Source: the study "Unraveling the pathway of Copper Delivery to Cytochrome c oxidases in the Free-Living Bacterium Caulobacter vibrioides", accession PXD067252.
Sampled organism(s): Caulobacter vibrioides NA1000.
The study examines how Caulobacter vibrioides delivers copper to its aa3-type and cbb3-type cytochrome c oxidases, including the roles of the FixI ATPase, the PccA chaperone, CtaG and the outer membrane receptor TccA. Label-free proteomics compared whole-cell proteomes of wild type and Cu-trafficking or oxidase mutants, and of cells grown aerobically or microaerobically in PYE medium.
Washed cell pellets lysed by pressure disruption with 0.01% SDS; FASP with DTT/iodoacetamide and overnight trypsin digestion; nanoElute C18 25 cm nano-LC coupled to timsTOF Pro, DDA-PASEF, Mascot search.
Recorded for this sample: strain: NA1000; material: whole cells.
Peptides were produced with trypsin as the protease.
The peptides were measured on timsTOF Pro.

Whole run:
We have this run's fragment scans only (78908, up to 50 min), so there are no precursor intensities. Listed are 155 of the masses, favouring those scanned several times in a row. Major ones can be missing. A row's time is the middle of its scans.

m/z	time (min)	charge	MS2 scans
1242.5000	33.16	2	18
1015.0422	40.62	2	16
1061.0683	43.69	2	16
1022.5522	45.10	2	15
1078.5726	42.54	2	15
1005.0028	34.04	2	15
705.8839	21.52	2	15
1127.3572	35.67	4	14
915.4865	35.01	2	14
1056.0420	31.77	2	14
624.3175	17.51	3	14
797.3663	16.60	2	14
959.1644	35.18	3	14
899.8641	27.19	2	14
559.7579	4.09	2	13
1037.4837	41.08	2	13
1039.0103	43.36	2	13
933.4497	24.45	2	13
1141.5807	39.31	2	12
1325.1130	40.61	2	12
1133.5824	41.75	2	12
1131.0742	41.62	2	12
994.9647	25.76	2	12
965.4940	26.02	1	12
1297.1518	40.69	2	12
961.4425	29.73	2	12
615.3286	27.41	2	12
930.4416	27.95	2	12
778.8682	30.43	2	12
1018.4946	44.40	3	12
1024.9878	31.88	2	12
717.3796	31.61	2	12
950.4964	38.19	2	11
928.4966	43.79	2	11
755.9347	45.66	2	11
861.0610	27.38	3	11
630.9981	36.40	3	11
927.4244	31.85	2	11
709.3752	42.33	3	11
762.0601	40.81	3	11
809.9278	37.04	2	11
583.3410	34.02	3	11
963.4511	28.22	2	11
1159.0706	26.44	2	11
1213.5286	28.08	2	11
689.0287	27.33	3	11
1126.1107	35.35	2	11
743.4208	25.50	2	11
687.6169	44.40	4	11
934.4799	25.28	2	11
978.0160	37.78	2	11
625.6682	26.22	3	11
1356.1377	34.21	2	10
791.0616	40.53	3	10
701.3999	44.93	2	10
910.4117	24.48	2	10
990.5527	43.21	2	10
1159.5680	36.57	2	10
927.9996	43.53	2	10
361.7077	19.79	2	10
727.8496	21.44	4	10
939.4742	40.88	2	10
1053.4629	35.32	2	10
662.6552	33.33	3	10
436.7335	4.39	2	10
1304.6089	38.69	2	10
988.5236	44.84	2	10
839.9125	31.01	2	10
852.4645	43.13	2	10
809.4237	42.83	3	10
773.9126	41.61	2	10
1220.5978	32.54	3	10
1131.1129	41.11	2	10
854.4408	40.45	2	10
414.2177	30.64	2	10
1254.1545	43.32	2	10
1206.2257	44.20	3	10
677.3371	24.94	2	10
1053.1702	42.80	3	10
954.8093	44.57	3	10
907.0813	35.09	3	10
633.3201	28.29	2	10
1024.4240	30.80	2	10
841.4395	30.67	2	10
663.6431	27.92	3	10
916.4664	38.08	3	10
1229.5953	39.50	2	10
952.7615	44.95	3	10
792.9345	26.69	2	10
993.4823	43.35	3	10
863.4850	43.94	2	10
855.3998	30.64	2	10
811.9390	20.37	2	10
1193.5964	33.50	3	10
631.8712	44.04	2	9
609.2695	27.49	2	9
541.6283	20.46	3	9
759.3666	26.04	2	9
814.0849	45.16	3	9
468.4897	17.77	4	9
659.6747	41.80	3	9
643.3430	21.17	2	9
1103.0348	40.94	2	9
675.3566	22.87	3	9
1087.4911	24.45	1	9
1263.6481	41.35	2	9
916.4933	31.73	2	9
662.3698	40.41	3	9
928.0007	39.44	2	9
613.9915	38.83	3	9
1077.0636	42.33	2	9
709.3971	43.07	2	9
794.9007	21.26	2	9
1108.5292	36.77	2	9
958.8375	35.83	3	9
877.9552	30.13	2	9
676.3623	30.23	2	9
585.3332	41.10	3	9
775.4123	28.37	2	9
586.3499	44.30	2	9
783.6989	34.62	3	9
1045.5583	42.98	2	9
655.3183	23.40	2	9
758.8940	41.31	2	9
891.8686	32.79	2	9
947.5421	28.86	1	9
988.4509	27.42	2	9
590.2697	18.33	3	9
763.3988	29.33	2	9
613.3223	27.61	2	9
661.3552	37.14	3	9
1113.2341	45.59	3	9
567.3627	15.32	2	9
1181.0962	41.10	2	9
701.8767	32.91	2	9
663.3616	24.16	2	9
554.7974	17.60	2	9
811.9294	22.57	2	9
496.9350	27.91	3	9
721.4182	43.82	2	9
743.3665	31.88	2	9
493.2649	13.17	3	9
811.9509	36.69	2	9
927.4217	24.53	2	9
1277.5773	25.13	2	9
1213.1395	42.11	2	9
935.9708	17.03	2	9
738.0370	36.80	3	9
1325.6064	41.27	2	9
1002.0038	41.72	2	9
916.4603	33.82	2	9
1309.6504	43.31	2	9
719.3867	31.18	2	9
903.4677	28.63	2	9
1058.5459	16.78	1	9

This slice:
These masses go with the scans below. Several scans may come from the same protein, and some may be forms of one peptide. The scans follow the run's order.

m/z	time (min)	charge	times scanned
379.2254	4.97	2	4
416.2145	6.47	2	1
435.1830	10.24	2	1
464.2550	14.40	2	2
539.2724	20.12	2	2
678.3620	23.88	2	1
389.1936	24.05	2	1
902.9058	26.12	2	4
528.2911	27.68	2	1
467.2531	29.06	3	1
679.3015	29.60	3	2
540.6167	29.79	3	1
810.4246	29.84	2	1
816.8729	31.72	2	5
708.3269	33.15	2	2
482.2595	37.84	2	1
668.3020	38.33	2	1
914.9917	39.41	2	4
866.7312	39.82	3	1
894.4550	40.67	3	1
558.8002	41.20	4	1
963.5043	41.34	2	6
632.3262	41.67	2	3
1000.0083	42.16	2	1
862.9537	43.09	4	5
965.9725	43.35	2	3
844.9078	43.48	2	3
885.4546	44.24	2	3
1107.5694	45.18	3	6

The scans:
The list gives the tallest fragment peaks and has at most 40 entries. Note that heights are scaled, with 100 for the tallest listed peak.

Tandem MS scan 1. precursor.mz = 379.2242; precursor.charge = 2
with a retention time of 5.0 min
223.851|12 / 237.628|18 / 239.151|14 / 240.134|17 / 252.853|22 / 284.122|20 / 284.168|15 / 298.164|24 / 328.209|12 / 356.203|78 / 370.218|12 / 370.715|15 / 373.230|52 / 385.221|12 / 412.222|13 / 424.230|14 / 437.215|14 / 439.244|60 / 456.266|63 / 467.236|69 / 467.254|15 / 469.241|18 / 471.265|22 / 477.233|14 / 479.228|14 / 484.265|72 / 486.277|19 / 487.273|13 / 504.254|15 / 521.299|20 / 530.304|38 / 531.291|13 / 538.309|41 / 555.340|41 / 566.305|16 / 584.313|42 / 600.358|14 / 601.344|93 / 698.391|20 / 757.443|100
Sequences that fit:
1) RAAGQVR, probable, 95%
Source protein: SURF1-like protein (CCNA_01847, A0A0H3CAG2)
Interpreted peaks: prec at 757.44; y6 at 601.34; b4 at 356.20; b5 at 484.27; b5-17 at 467.24; a5 at 456.27; y6-17 at 584.31; y5 at 530.30; b6-17 at 566.31; prec-17^2+ at 370.72; prec-18^2+ at 370.22; a4 at 328.21; y3-17 at 385.22

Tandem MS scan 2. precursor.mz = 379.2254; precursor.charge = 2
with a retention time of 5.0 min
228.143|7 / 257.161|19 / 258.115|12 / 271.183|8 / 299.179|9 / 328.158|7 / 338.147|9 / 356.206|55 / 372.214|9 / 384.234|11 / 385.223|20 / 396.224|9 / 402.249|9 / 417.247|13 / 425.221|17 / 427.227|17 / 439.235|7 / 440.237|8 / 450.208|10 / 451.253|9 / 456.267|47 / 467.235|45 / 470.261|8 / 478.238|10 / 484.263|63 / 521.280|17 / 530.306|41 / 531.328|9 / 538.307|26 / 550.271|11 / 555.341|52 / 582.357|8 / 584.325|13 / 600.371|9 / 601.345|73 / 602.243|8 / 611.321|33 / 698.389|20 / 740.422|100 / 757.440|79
The same precursor as scan 1 and at about the same time. The peaks in common include scan 1's b4, b5, y5 and y6.
Sequences that fit:
1) RAAGQVR, probable, 95%
Source protein: SURF1-like protein (CCNA_01847, A0A0H3CAG2)
Interpreted peaks: prec at 757.44; y6 at 601.35; b5 at 484.26; b4 at 356.21; a5 at 456.27; b5-17 at 467.24; y5 at 530.31; y3-17 at 385.22; y2-17 at 257.16; y6-17 at 584.33; y3-18 at 384.23; y3 at 402.25; b3 at 299.18; b2 at 228.14

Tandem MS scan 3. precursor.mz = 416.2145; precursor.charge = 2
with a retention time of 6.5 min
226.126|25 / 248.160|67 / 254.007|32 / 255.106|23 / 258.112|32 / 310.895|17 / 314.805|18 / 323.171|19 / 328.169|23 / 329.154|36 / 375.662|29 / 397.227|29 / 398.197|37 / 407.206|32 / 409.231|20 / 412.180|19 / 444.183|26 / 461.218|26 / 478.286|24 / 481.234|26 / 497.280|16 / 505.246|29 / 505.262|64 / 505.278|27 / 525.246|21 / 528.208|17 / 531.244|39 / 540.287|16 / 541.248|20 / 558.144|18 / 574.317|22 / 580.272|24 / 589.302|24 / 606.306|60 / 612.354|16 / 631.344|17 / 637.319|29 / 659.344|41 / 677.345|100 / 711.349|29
Sequences that fit:
1) GPATAGETK, confident, 99%
Source protein: M28-family zinc peptidase (CCNA_03205, A0A0H3CE84)
Interpreted peaks: y7 at 677.35; y2 at 248.16; y5 at 505.26; y6 at 606.31; b5 at 398.20; prec-18^2+ at 407.21

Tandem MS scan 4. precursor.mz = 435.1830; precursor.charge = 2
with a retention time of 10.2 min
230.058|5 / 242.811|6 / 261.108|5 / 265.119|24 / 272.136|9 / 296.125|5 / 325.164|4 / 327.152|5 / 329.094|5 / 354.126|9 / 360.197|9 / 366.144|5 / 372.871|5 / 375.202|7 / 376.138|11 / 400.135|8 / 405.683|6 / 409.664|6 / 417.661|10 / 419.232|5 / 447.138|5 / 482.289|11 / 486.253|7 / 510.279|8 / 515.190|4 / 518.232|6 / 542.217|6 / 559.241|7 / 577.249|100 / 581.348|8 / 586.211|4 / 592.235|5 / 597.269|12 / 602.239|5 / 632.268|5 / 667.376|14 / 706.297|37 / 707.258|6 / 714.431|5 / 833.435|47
Sequences that fit:
1) YEC[Carbamidomethyl]GANR, confident, 98%
Source protein: Transcriptional regulator of stalk biogenesis staR (staR, A0A0H3C9J9)
Interpreted peaks: y5 at 577.25; y6 at 706.30; a2 at 265.12; y3 at 360.20; y2-17 at 272.14

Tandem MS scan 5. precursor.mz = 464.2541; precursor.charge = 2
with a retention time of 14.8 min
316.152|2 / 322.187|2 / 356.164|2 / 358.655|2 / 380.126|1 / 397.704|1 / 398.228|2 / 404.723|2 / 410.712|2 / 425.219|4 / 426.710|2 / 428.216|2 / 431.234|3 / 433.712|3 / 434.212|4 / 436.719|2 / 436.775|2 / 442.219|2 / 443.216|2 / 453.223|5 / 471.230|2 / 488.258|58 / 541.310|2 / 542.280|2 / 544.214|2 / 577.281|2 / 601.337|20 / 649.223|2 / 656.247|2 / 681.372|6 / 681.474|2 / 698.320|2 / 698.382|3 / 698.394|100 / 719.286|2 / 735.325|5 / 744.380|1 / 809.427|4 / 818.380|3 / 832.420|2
Sequences that fit:
1) TQPIGGAGAR, probable, 90%
Source protein: Superoxide dismutase [Cu-Zn] (sodC, P20379)
Interpreted peaks: y8 at 698.39; y6 at 488.26; y7 at 601.34; y8-17 at 681.37; y9-17 at 809.43; y5 at 431.23; y6-17 at 471.23

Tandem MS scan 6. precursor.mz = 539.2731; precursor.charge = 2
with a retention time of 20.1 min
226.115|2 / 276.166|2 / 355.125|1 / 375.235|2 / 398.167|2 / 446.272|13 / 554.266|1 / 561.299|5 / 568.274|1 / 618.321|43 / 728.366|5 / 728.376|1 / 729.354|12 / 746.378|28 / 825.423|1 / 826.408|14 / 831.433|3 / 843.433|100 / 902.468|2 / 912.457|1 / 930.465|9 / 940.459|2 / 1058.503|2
Sequences that fit:
1) FSPQGDAVTR, confident, 99%
Source protein: D-xylonolactone lactonase (xylC, Q9A9Z1)
Interpreted peaks: y8 at 843.43; y6 at 618.32; y7 at 746.38; y8-17 at 826.41; y4 at 446.27; y7-17 at 729.35; y9 at 930.47; y5 at 561.30; y7-18 at 728.37; y3 at 375.24; internal PQGD at 398.17; y2 at 276.17; internal PQGDAV at 568.27; y8-18 at 825.42; y9-18 at 912.46

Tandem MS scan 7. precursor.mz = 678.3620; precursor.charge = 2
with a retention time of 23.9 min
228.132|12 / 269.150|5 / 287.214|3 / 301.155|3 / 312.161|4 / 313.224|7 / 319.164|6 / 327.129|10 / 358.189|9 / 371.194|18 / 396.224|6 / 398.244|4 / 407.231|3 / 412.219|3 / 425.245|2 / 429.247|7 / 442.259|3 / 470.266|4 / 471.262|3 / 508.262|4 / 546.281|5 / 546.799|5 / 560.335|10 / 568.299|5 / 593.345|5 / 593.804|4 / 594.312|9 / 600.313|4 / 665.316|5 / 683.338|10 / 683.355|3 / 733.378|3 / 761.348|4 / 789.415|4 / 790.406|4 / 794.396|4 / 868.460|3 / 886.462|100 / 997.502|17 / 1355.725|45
Sequences that fit:
1) AVGLEPGGDLKDGK, probable, 90%
Source protein: M28-family zinc peptidase (CCNA_03205, A0A0H3CE84)
Interpreted peaks: y9 at 886.46; prec at 1355.73; y10-18 at 997.50; b3 at 228.13; y5 at 560.34; y7-17^2+ at 358.19; y4-18 at 429.25; y3 at 319.16; b12-17^2+ at 568.30; b5 at 470.27; y8 at 789.42; y10^2+ at 508.26; y3-18 at 301.16; y9-18 at 868.46

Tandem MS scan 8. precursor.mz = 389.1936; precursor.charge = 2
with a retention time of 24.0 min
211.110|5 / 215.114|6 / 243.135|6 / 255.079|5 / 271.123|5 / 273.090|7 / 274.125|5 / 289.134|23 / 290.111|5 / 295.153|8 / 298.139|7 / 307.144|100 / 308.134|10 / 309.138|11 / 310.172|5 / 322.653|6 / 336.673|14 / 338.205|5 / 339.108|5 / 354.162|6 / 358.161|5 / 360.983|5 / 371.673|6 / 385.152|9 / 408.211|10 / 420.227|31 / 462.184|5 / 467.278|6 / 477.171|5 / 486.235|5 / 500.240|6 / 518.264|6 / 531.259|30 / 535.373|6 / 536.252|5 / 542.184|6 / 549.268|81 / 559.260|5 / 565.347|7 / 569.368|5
Sequences that fit: unidentified

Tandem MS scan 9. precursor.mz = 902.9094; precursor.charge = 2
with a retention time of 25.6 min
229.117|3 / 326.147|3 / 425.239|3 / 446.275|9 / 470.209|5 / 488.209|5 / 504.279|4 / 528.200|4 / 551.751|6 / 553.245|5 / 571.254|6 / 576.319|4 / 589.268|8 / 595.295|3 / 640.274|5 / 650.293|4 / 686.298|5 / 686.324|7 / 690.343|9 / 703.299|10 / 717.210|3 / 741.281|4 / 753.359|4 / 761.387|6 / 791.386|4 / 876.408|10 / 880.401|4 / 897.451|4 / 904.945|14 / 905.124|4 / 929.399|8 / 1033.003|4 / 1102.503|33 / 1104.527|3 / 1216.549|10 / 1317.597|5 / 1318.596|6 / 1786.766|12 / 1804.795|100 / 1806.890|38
Sequences that fit: not identified

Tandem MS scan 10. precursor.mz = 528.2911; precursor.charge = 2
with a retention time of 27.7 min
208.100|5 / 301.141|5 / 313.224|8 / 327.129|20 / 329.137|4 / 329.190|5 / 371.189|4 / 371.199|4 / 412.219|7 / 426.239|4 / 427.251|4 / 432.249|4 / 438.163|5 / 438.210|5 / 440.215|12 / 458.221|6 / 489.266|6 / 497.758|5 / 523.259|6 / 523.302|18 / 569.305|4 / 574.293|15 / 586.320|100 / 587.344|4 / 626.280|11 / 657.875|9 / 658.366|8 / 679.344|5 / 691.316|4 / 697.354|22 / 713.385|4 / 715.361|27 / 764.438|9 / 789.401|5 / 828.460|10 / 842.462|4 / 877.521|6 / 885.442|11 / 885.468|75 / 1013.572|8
Sequences that fit:
1) AVGLEPGGDLK, confident, 99%
Source protein: M28-family zinc peptidase (CCNA_03205, A0A0H3CE84)
Interpreted peaks: y6 at 586.32; y9 at 885.47; y7 at 715.36; y7-18 at 697.35; internal PGGD at 327.13; internal PGGDL at 440.22; y5 at 489.27; y4 at 432.25

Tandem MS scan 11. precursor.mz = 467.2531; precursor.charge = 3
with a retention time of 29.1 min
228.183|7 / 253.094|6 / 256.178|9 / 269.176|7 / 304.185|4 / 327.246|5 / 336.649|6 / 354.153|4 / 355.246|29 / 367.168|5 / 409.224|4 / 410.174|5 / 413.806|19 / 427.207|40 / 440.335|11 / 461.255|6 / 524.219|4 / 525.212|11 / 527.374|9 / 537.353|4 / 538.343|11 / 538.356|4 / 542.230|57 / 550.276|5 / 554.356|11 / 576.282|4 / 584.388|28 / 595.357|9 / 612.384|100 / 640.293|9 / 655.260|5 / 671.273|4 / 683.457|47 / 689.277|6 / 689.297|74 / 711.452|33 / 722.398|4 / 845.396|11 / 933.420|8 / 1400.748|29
Sequences that fit:
1) RVVLSGVFDHDR, confident, 99%
Source protein: SURF1-like protein (CCNA_01847, A0A0H3CAG2)
Interpreted peaks: b6 at 612.38; y5 at 689.30; y4 at 542.23; a7 at 683.46; y3 at 427.21; b7 at 711.45; b3 at 355.25; a6 at 584.39; y7 at 845.40; b5-17 at 538.34; y4-17 at 525.21; b6-17 at 595.36; b2 at 256.18; b5-18^2+ at 269.18; a2 at 228.18; internal DH at 253.09; prec-18^3+ at 461.26; y3-17 at 410.17; a3 at 327.25; b5-18 at 537.35; y4-18 at 524.22

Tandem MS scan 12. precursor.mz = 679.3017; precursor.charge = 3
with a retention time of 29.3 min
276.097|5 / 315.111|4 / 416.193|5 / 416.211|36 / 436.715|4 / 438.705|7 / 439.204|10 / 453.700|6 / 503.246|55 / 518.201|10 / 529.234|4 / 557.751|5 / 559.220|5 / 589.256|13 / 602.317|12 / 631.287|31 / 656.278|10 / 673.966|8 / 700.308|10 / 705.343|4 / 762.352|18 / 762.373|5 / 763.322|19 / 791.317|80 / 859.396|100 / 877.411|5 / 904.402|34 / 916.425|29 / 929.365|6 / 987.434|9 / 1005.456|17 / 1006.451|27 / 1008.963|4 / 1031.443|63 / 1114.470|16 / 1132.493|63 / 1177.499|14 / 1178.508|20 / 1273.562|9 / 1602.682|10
Sequences that fit:
1) MDRDIC[Carbamidomethyl]ITN[Deamidated]GPC[Carbamidomethyl]VSPDGK, confident, 99%
Source protein: D-xylonolactone lactonase (xylC, Q9A9Z1)
Interpreted peaks: y8 at 859.40; b6 at 791.32; y11 at 1132.49; y10 at 1031.44; y5 at 503.25; y4 at 416.21; b7 at 904.40; b5 at 631.29; y9 at 916.43; b10 M+1 at 1178.51; a6 at 763.32; y7 at 762.35; b8 at 1005.46; y11-18 at 1114.47; b10 at 1177.50; b10^2+ at 589.26; y6 at 602.32; b14-18 at 1602.68; b4 at 518.20; b8-18 at 987.43; y11-18^2+ at 557.75; internal GPC[Carbamidomethyl] at 315.11

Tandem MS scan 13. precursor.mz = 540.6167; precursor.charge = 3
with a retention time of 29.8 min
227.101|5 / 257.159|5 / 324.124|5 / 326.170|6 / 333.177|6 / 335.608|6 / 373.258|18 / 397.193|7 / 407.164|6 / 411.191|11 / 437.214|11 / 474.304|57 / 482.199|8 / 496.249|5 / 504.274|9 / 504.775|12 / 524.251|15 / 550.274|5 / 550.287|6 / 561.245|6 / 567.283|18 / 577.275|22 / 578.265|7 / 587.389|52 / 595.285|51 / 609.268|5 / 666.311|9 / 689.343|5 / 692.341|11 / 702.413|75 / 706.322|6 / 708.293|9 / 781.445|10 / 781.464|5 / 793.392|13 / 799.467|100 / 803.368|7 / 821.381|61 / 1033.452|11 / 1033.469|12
Sequences that fit:
1) IGEHSAPEPDLTVVR, confident, 99%
Source protein: PD-(D/E)xK nuclease protein (CCNA_03008, A0A0H3CAI3)
Interpreted peaks: y7 at 799.47; y6 at 702.41; b8 at 821.38; y4 at 474.30; y5 at 587.39; b6 at 595.29; b6-18 at 577.28; y3 at 373.26; b5 at 524.25; y9-17^2+ at 504.78; b7 at 692.34; b10 at 1033.45; b4 at 437.21; b8^2+ at 411.19; y9-18^2+ at 504.27; b8-18 at 803.37; internal PDL at 326.17; a5 at 496.25; internal PE at 227.10; y7-18 at 781.46; y2-17 at 257.16

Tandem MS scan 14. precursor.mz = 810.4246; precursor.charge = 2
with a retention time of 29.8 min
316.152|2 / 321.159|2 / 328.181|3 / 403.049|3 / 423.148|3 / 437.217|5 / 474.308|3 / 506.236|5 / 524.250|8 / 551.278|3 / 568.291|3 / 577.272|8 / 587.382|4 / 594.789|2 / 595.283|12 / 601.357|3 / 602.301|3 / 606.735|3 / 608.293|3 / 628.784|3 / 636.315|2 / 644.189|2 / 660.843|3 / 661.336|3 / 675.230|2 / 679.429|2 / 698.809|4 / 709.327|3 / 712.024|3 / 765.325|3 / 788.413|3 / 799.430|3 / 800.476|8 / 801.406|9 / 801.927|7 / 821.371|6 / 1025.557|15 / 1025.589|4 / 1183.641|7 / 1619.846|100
The same neutral mass as scan 13, at another charge and at about the same time. The peaks in common include scan 13's b4, b5, b6, b8, y4 and y5.
Sequences that fit:
1) IGEHSAPEPDLTVVR, confident, 99%
Source protein: PD-(D/E)xK nuclease protein (CCNA_03008, A0A0H3CAI3)
Interpreted peaks: prec at 1619.85; y9 at 1025.56; b6 at 595.28; prec-18^2+ at 801.41; b6-18 at 577.27; b5 at 524.25; y11 at 1183.64; b8 at 821.37; b5-18 at 506.24; b4 at 437.22; y5 at 587.38; y12^2+ at 660.84; y4 at 474.31

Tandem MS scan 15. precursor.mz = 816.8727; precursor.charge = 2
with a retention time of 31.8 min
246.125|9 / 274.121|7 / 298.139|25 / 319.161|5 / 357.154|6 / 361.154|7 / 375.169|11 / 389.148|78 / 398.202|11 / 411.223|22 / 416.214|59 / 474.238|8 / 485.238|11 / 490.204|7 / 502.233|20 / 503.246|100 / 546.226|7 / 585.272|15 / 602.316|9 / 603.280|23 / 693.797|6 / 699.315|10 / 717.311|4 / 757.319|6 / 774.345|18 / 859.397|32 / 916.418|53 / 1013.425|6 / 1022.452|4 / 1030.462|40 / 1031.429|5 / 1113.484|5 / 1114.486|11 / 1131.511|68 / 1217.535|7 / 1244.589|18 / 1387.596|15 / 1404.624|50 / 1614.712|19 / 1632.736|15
Against scan 12, this peptide measures about 403.15 Da lighter. Shared peaks include scan 12's y4, y5, y6, y8 and y9. Shifted by that mass: that scan's b10 to 774.35 (b7 here).
Sequences that fit:
1) DIC[Carbamidomethyl]ITNGPC[Carbamidomethyl]VSPDGK, confident, 99%
Source protein: D-xylonolactone lactonase (xylC, Q9A9Z1)
Interpreted peaks: y5 at 503.25; b3 at 389.15; y11 at 1131.51; y4 at 416.21; y9 at 916.42; y13 at 1404.62; y10 at 1030.46; y8 at 859.40; b5 at 603.28; b4 at 502.23; y12 at 1244.59; b7 at 774.35; prec at 1632.74; y13-17 at 1387.60; b5-18 at 585.27; y5-18 at 485.24; y11-17 at 1114.49; internal C[Carbamidomethyl]IT at 375.17; y4-18 at 398.20; b6-18 at 699.32; internal IC[Carbamidomethyl]-28 at 246.13; y6 at 602.32; a4 at 474.24; b11 at 1217.54; a3 at 361.15; internal IC[Carbamidomethyl] at 274.12; b9-18 at 1013.43; b7-17 at 757.32; b9 at 1031.43; y3 at 319.16

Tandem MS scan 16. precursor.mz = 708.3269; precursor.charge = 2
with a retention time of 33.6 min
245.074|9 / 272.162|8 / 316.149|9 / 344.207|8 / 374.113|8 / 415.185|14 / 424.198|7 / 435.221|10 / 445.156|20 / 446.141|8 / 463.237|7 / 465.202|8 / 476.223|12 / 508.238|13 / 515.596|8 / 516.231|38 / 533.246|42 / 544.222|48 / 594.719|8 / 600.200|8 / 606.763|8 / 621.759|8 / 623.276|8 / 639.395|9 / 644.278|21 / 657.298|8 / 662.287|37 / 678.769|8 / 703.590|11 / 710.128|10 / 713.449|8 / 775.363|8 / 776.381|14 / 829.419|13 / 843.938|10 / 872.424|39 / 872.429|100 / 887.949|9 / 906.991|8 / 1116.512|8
Sequences that fit:
1) VAEDEPLEGWDR, confident, 99%
Source protein: Glyoxalase family protein (CCNA_03057, A0A0H3CDT9)
Interpreted peaks: b5 at 544.22; y4 at 533.25; y7 at 872.42; a5 at 516.23; y5 at 662.29; y5-18 at 644.28; internal AEDE at 445.16; b4 at 415.19; y3 at 476.22; y6 at 775.36; y9 at 1116.51; a3 at 272.16; y10^2+ at 623.28

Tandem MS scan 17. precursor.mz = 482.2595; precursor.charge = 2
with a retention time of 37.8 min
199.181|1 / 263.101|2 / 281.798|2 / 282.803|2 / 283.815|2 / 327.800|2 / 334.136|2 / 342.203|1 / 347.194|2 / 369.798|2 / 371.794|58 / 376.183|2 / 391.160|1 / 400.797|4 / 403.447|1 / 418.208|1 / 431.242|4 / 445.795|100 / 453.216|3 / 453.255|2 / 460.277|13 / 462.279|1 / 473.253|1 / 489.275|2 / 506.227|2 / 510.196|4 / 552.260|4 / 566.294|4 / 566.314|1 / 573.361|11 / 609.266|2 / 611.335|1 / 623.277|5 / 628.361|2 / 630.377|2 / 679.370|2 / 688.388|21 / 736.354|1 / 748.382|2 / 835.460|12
Sequences that fit:
1) AGLDFEALK, possible, 40%
Source protein: M28-family zinc peptidase (CCNA_03205, A0A0H3CE84), if the peptide is right
Interpreted peaks: y4 at 460.28; y7 at 835.46; prec-18^2+ at 473.25

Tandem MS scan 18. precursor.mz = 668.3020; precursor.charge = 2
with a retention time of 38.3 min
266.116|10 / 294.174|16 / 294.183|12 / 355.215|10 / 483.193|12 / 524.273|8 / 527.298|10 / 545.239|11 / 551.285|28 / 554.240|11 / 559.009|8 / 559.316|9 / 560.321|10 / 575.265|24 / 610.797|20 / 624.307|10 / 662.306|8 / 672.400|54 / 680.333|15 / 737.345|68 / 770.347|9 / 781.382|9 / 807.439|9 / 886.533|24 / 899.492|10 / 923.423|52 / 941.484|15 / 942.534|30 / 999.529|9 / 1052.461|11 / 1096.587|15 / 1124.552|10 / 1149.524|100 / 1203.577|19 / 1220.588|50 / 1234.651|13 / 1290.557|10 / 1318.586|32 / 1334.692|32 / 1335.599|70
Sequences that fit:
1) WPEWGEGAEFK, confident, 99%
Source protein: M28-family zinc peptidase (CCNA_03205, A0A0H3CE84)
Interpreted peaks: y10 at 1149.52; prec at 1335.60; y7 at 737.35; y8 at 923.42; y5 at 551.29; y10^2+ at 575.27; y6 at 680.33; y2 at 294.18; y9 at 1052.46; y6-18 at 662.31

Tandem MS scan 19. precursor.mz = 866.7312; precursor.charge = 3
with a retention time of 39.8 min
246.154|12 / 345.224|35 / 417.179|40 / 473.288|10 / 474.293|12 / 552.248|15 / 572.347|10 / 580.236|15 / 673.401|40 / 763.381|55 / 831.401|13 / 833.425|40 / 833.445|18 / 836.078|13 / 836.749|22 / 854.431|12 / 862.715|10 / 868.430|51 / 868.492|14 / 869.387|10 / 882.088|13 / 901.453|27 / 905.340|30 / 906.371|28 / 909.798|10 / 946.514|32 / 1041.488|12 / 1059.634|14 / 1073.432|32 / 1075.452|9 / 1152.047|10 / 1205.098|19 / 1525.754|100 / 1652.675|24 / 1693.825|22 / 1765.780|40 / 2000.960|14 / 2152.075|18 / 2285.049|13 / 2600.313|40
Sequences that fit:
1) TC[Carbamidomethyl]EHYDVPAPGFDYLC[Carbamidomethyl]TVQVAR, probable, 90%
Source protein: DNA polymerase III epsilon-like protein (CCNA_01591, A0A0H3C7T5)
Interpreted peaks: y13 at 1525.75; y13^2+ at 763.38; internal PGFD at 417.18; y6 at 673.40; y7 at 833.43; b15 at 1765.78; y3 at 345.22; b9 at 1073.43; y8 at 946.51; b7 at 905.34; b14 at 1652.68; y15 at 1693.83; internal PGFDY at 580.24; y2 at 246.15; y4 at 473.29; y5 at 572.35

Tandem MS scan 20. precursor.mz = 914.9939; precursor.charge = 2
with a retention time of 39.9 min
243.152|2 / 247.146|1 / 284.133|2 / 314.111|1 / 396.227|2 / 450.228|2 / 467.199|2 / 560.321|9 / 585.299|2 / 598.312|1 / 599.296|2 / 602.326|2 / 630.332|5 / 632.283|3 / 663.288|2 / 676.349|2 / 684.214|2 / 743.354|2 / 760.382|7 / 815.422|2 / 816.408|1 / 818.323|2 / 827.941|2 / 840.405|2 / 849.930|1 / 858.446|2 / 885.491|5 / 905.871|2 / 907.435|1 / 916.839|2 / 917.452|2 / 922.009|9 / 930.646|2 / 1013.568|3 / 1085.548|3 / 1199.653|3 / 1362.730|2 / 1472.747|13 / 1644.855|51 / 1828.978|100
Sequences that fit:
1) LAPGQYWKPLDGGWIK, probable, 90%
Source protein: DUF1318 domain-containing protein (CCNA_03667, A0A0H3CDZ2)
Interpreted peaks: prec at 1828.98; y14 at 1644.86; y12-18 at 1472.75; y5 at 560.32; internal PGQYWK at 760.38; y8 at 885.49; b6 at 630.33; y9 at 1013.57; internal PGQYW at 632.28; y10 at 1199.65; y15^2+ at 858.45; y11 at 1362.73; b5-17 at 450.23; y15-17^2+ at 849.93; b7 at 816.41

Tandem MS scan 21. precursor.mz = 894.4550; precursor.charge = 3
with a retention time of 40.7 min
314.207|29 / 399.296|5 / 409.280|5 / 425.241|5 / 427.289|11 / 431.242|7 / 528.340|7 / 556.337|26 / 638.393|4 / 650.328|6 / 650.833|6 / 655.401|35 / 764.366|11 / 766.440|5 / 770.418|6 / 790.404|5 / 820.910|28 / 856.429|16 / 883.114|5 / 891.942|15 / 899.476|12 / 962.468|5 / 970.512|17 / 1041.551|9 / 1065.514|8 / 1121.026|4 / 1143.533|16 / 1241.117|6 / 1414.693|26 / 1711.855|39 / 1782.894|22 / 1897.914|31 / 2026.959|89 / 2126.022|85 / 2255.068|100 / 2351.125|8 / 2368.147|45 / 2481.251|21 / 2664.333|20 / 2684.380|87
Sequences that fit:
1) SLLLEVEDAALNNRPNDATVDAQGR, confident, 99%
Source protein: D-xylonolactone lactonase (xylC, Q9A9Z1)
Interpreted peaks: y21 at 2255.07; y19 at 2026.96; y20 at 2126.02; y22 at 2368.15; y16 at 1711.86; b6 at 655.40; y18 at 1897.91; b3 at 314.21; y15^2+ at 820.91; b5 at 556.34; y17 at 1782.89; y23 at 2481.25; b9 at 970.51; y11 at 1143.53; y16^2+ at 856.43; y17^2+ at 891.94; b8 at 899.48; y14^2+ at 764.37; b4 at 427.29; b10 at 1041.55; y22-17 at 2351.13; a5 at 528.34; y4 at 431.24; y23^2+ at 1241.12; y12^2+ M+1 at 650.83; y12^2+ at 650.33; b4-18 at 409.28; b7-18 at 766.44; a4 at 399.30

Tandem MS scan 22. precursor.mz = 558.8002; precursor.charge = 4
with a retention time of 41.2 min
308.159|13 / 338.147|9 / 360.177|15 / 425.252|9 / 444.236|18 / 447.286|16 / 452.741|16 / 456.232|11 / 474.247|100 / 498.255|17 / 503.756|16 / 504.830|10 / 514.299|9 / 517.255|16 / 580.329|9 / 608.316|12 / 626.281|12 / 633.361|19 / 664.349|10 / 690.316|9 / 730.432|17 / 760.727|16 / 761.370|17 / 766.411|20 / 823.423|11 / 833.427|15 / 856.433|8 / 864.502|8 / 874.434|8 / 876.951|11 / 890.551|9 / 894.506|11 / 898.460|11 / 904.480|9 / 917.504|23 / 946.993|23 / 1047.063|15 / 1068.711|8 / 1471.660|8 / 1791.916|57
Sequences that fit:
1) KAHEAAPAGAELVLLATDPMAR, probable, 90%
Source protein: SirA/YedF/YeeD family regulatory protein (CCNA_03957, A0A0H3J1M1)
Interpreted peaks: y4 at 474.25; y7 at 761.37; b10^2+ at 452.74; b11^2+ at 517.26; b9 at 833.43; b6 at 608.32; b10 at 904.48; internal AHE at 338.15; y6 at 690.32; y8 at 874.43; y8-18 at 856.43

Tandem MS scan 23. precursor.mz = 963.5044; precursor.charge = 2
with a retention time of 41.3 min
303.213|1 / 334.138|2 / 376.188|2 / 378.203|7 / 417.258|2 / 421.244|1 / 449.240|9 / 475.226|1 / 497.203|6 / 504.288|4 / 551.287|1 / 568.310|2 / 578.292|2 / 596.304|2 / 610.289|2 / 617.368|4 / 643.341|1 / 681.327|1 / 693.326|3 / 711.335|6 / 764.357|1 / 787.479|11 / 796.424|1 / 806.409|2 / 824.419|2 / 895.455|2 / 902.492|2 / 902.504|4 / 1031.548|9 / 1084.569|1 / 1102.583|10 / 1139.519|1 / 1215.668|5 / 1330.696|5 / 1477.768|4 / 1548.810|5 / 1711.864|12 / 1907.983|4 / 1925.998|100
Sequences that fit:
1) TIYAFDLAEDGLLSNKR, confident, 99%
Source protein: D-xylonolactone lactonase (xylC, Q9A9Z1)
Interpreted peaks: prec at 1926.00; y15 at 1711.86; y7 at 787.48; y10 at 1102.58; b4 at 449.24; y9 at 1031.55; b3 at 378.20; b6 at 711.34; internal YAFD at 497.20; y11 at 1215.67; y12 at 1330.70; y14 at 1548.81; y13 at 1477.77; y5 at 617.37; y4 at 504.29; y8 at 902.50; b6-18 at 693.33; b7-18 at 806.41; b5-18 at 578.29; b5 at 596.30; y3 at 417.26; internal AFD at 334.14; a5 at 568.31; b8 at 895.46; b7 at 824.42; internal FDL at 376.19; b10 at 1139.52; y2 at 303.21; y10-18 at 1084.57; a4 at 421.24; a7 at 796.42

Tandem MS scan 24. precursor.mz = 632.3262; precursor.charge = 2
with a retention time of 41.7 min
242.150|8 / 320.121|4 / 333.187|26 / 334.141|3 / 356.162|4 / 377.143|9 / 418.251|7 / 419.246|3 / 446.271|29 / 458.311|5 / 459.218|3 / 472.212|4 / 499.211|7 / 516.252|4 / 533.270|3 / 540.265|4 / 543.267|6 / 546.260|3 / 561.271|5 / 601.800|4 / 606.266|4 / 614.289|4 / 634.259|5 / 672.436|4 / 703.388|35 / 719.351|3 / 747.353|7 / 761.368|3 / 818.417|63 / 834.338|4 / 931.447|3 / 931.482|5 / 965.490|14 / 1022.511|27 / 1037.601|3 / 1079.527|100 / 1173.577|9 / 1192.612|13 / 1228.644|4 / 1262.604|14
Sequences that fit:
1) ALGGFDAWITGR, confident, 99%
Source protein: Adenosine 5'-phosphosulfate reductase (cysH, A0A0H3C7B1)
Interpreted peaks: y10 at 1079.53; y7 at 818.42; y6 at 703.39; y4 at 446.27; y9 at 1022.51; y3 at 333.19; y8 at 965.49; y11 at 1192.61; internal GGFD at 377.14; b3 at 242.15; b6-18 at 543.27; b6 at 561.27; b9 at 931.48; b7-18 at 614.29; y10^2+ at 540.27; internal FDA at 334.14; a6 at 533.27

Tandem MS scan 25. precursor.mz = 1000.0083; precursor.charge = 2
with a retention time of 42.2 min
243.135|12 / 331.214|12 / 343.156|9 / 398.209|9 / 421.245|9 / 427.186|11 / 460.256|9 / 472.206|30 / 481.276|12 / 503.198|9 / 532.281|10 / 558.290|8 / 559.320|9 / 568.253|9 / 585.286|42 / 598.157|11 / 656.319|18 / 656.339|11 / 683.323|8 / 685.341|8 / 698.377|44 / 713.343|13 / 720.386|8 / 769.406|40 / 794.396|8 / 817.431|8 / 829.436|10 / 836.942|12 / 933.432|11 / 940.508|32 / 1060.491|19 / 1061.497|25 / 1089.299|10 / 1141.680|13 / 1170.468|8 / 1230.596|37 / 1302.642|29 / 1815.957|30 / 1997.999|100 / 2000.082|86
Sequences that fit:
1) LNDEILAGLGADDIEGEVR, probable, 90%
Source protein: Transcriptional regulator CztR (cztR, A0A0H3CDL3)
Interpreted peaks: b6 at 698.38; b5 at 585.29; b7 at 769.41; y12 at 1230.60; b4 at 472.21; y10 at 1060.49; b3 at 343.16; y4 at 460.26; b5-17 at 568.25; y6-17 at 685.34

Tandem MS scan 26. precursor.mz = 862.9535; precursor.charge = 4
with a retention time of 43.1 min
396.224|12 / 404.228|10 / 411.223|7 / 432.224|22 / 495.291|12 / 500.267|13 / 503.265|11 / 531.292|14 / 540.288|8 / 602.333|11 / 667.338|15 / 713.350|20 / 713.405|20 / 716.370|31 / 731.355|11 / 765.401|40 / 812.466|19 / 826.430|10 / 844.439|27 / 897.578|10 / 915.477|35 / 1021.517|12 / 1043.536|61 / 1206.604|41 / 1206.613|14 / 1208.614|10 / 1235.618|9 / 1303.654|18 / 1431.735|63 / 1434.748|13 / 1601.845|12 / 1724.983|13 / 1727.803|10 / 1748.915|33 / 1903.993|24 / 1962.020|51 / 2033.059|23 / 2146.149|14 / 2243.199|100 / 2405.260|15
Sequences that fit:
1) KGLSDETLAQYPLAGGVFAVPVDVAGQPQHEVR, probable, 90%
Source protein: D-xylonolactone lactonase (xylC, Q9A9Z1)
Interpreted peaks: y22 at 2243.20; y13 at 1431.74; b10 at 1043.54; y19 at 1962.02; b11 at 1206.60; y6 at 765.40; b9 at 915.48; y16 at 1748.92; y13^2+ at 716.37; b8 at 844.44; y20 at 2033.06; b7-18 at 713.35; b12 at 1303.65; y21 at 2146.15; internal PLAGGV at 495.29; y9 at 1021.52; internal PLAGG at 396.22; b7 at 731.36; b8-18 at 826.43; y11 at 1235.62; y4 at 540.29; internal VPVD at 411.22

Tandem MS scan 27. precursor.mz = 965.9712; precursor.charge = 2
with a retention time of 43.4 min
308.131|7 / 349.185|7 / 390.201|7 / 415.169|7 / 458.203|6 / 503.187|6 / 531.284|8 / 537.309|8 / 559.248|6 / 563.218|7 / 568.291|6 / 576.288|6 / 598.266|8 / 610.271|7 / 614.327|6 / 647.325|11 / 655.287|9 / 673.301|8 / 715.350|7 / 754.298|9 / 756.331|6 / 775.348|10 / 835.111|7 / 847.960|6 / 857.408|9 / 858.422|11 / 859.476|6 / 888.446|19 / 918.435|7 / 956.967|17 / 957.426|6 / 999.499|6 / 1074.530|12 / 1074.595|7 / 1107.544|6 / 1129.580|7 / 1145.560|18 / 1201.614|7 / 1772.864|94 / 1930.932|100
Sequences that fit:
1) ASPC[Carbamidomethyl]SIGLAWIEDGEVAR, probable, 90%
Source protein: DNA polymerase III epsilon-like protein (CCNA_01591, A0A0H3C7T5)
Interpreted peaks: prec at 1930.93; y16 at 1772.86; y8 at 888.45; y10 at 1145.56; prec-18^2+ at 956.97; y9 at 1074.53; y7 at 775.35; b7-18 at 655.29; b9 at 857.41; y5 at 531.28; b6-18 at 598.27; b7 at 673.30; b5 at 503.19

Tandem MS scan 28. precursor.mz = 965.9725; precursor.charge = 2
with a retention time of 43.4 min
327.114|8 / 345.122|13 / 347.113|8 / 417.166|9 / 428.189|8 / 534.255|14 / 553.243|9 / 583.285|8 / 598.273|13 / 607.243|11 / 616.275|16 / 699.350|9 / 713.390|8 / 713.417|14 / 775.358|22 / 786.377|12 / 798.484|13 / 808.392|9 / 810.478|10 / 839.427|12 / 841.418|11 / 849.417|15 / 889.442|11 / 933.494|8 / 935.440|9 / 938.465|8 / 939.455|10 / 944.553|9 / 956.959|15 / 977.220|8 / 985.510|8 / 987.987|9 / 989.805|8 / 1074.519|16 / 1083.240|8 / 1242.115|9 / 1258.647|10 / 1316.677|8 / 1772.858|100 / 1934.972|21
The same precursor as scan 27 and at about the same time. Shared peaks include scan 27's y7, y9 and y16.
Sequences that fit:
1) ASPC[Carbamidomethyl]SIGLAWIEDGEVAR, probable, 90%
Source protein: DNA polymerase III epsilon-like protein (CCNA_01591, A0A0H3C7T5)
Interpreted peaks: y16 at 1772.86; y7 at 775.36; b6 at 616.28; y9 at 1074.52; prec-18^2+ at 956.96; internal SPC[Carbamidomethyl] at 345.12; b8 at 786.38; y11 at 1258.65; internal SPC[Carbamidomethyl]-18 at 327.11

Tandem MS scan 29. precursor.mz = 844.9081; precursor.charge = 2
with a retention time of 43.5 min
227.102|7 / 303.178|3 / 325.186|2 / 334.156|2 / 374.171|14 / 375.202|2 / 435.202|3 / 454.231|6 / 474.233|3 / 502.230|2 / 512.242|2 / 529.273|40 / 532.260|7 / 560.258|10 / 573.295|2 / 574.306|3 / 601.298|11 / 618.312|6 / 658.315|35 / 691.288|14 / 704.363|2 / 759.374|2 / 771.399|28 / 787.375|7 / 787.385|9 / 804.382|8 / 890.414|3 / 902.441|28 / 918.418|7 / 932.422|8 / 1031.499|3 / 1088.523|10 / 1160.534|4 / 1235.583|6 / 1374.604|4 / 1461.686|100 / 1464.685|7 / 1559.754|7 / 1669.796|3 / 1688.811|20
Sequences that fit:
1) AGVPEFWMIEPEQR, confident, 99%
Source protein: PD-(D/E)xK nuclease protein (CCNA_03008, A0A0H3CAI3)
Interpreted peaks: y11 at 1461.69; y4 at 529.27; y5 at 658.32; y7 at 902.44; y6 at 771.40; prec at 1688.81; internal PEF at 374.17; internal PEFWM at 691.29; b6 at 601.30; internal WMIE at 560.26; y8 at 1088.52; b8 at 918.42; internal PE at 227.10; b7 at 787.38; y9 at 1235.58; b5 at 454.23; b10 at 1160.53; b9 at 1031.50; y2 at 303.18; y4-17 at 512.24; internal FW at 334.16; b4 at 325.19

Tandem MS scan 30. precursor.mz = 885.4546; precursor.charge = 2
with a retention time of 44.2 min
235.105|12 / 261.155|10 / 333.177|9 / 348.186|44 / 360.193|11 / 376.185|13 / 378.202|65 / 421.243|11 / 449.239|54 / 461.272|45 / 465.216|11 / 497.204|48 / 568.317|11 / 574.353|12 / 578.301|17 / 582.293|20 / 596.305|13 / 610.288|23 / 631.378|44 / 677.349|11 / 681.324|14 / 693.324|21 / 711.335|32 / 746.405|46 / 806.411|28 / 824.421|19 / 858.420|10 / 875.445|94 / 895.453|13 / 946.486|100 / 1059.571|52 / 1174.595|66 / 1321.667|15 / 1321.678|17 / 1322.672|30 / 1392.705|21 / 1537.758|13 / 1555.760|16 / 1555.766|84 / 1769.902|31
Relative to scan 23, the neutral mass is about 156.10 Da lighter. The peaks in common include scan 23's b3, b4, b5, b6, b7 and b8. Moved by the same mass: that scan's y3 to 261.16 (y2 here), y4 to 348.19 (y3 here), y5 to 461.27 (y4 here), y7 to 631.38 (y6 here), y8 to 746.41 (y7 here).
Sequences that fit:
1) TIYAFDLAEDGLLSNK, confident, 99%
Source protein: D-xylonolactone lactonase (xylC, Q9A9Z1)
Interpreted peaks: y9 at 946.49; y8 at 875.45; y14 at 1555.77; y11 at 1174.60; b3 at 378.20; b4 at 449.24; y10 at 1059.57; internal YAFD at 497.20; y7 at 746.41; y4 at 461.27; y3 at 348.19; y6 at 631.38; b6 at 711.34; prec at 1769.90; b7-18 at 806.41; y13 at 1392.71; b6-18 at 693.32; b7 at 824.42; b5-18 at 578.30; y12 at 1321.67; b8 at 895.45; internal FDL at 376.19; b5 at 596.31; y14-18 at 1537.76; y5 at 574.35; a5 at 568.32; a4 at 421.24; b3-18 at 360.19; y2 at 261.16; y8-17 at 858.42

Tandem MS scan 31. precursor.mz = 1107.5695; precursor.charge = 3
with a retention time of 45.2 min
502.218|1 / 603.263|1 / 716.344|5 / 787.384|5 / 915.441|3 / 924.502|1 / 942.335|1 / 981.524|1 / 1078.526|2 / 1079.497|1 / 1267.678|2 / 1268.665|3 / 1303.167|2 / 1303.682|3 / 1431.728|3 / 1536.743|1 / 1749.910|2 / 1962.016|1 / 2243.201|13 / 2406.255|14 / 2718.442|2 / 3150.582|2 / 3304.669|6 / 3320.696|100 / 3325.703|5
Relative to scan 26, this peptide measures about 128.10 Da lighter. Shared peaks include scan 26's y13, y19 and y22. Moved by the same mass: that scan's b7 to 603.26 (b6 here), b8 to 716.34 (b7 here), b9 to 787.38 (b8 here), b10 to 915.44 (b9 here), b11 to 1078.53 (b10 here).
Sequences that fit:
1) GLSDETLAQYPLAGGVFAVPVDVAGQPQHEVR, probable, 90%
Source protein: D-xylonolactone lactonase (xylC, Q9A9Z1)
Interpreted peaks: prec at 3320.70; y23 at 2406.26; y22 at 2243.20; b7 at 716.34; b8 at 787.38; y13 at 1431.73; b9 at 915.44; y24^2+ at 1267.68; y26 at 2718.44; y30 at 3150.58; y25^2+ at 1303.17; b10 at 1078.53; b5 at 502.22; y17^2+ at 924.50; y19^2+ at 981.52; y19 at 1962.02; b6 at 603.26

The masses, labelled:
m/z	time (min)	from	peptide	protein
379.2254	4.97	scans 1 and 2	RAAGQVR	SURF1-like protein (A0A0H3CAG2)
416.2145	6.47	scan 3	GPATAGETK	M28-family zinc peptidase (A0A0H3CE84)
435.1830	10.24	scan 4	YEC[Carbamidomethyl]GANR	staR
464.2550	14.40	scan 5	TQPIGGAGAR	sodC
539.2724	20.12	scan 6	FSPQGDAVTR	xylC
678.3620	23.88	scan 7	AVGLEPGGDLKDGK	M28-family zinc peptidase (A0A0H3CE84)
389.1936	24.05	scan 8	unknown	-
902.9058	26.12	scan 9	unknown	-
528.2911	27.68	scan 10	AVGLEPGGDLK	M28-family zinc peptidase (A0A0H3CE84)
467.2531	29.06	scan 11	RVVLSGVFDHDR	SURF1-like protein (A0A0H3CAG2)
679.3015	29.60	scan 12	MDRDIC[Carbamidomethyl]ITN[Deamidated]GPC[Carbamidomethyl]VSPDGK	xylC
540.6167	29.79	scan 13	IGEHSAPEPDLTVVR	PD-(D/E)xK nuclease protein (A0A0H3CAI3)
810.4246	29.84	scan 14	IGEHSAPEPDLTVVR	PD-(D/E)xK nuclease protein (A0A0H3CAI3)
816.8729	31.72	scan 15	DIC[Carbamidomethyl]ITNGPC[Carbamidomethyl]VSPDGK	xylC
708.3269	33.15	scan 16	VAEDEPLEGWDR	Glyoxalase family protein (A0A0H3CDT9)
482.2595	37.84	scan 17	AGLDFEALK (only a guess)	M28-family zinc peptidase (A0A0H3CE84), if the peptide is right
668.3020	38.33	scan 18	WPEWGEGAEFK	M28-family zinc peptidase (A0A0H3CE84)
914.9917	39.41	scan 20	LAPGQYWKPLDGGWIK	DUF1318 domain-containing protein (A0A0H3CDZ2)
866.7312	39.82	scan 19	TC[Carbamidomethyl]EHYDVPAPGFDYLC[Carbamidomethyl]TVQVAR	DNA polymerase III epsilon-like protein (A0A0H3C7T5)
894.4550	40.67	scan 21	SLLLEVEDAALNNRPNDATVDAQGR	xylC
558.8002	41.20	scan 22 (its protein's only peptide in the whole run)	KAHEAAPAGAELVLLATDPMAR	SirA/YedF/YeeD family regulatory protein (A0A0H3J1M1) (rests on one peptide)
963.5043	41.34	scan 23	TIYAFDLAEDGLLSNKR	xylC
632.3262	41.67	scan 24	ALGGFDAWITGR	cysH
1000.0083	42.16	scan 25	LNDEILAGLGADDIEGEVR	cztR
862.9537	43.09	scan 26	KGLSDETLAQYPLAGGVFAVPVDVAGQPQHEVR	xylC
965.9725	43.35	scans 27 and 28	ASPC[Carbamidomethyl]SIGLAWIEDGEVAR	DNA polymerase III epsilon-like protein (A0A0H3C7T5)
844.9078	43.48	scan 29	AGVPEFWMIEPEQR	PD-(D/E)xK nuclease protein (A0A0H3CAI3)
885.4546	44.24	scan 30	TIYAFDLAEDGLLSNK	xylC
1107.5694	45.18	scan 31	GLSDETLAQYPLAGGVFAVPVDVAGQPQHEVR	xylC

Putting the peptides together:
- Scans 1, 2 and 11: 2 peptides of SURF1-like protein (CCNA_01847, A0A0H3CAG2). These scans cover residues 73-84 and 129-135 of its 245 residues.
- Scans 3, 7, 10 and 18: 4 peptides of M28-family zinc peptidase (CCNA_03205, A0A0H3CE84). These scans cover residues 46-54, 65-78 and 529-539 of its 550 residues. Scan 17 may belong here too.
- Scans 6, 12, 15, 21, 23, 26, 30 and 31: 8 peptides of D-xylonolactone lactonase (xylC, Q9A9Z1). These scans cover residues 85-109, 137-154, 165-181, 218-227 and 255-287 of its 289 residues.
- Scans 13, 14 and 29: 2 peptides of PD-(D/E)xK nuclease protein (CCNA_03008, A0A0H3CAI3). These scans cover residues 90-104 and 142-155 of its 197 residues.
- Scans 19, 27 and 28: 2 peptides of DNA polymerase III epsilon-like protein (CCNA_01591, A0A0H3C7T5). These scans cover residues 23-40 and 105-126 of its 209 residues.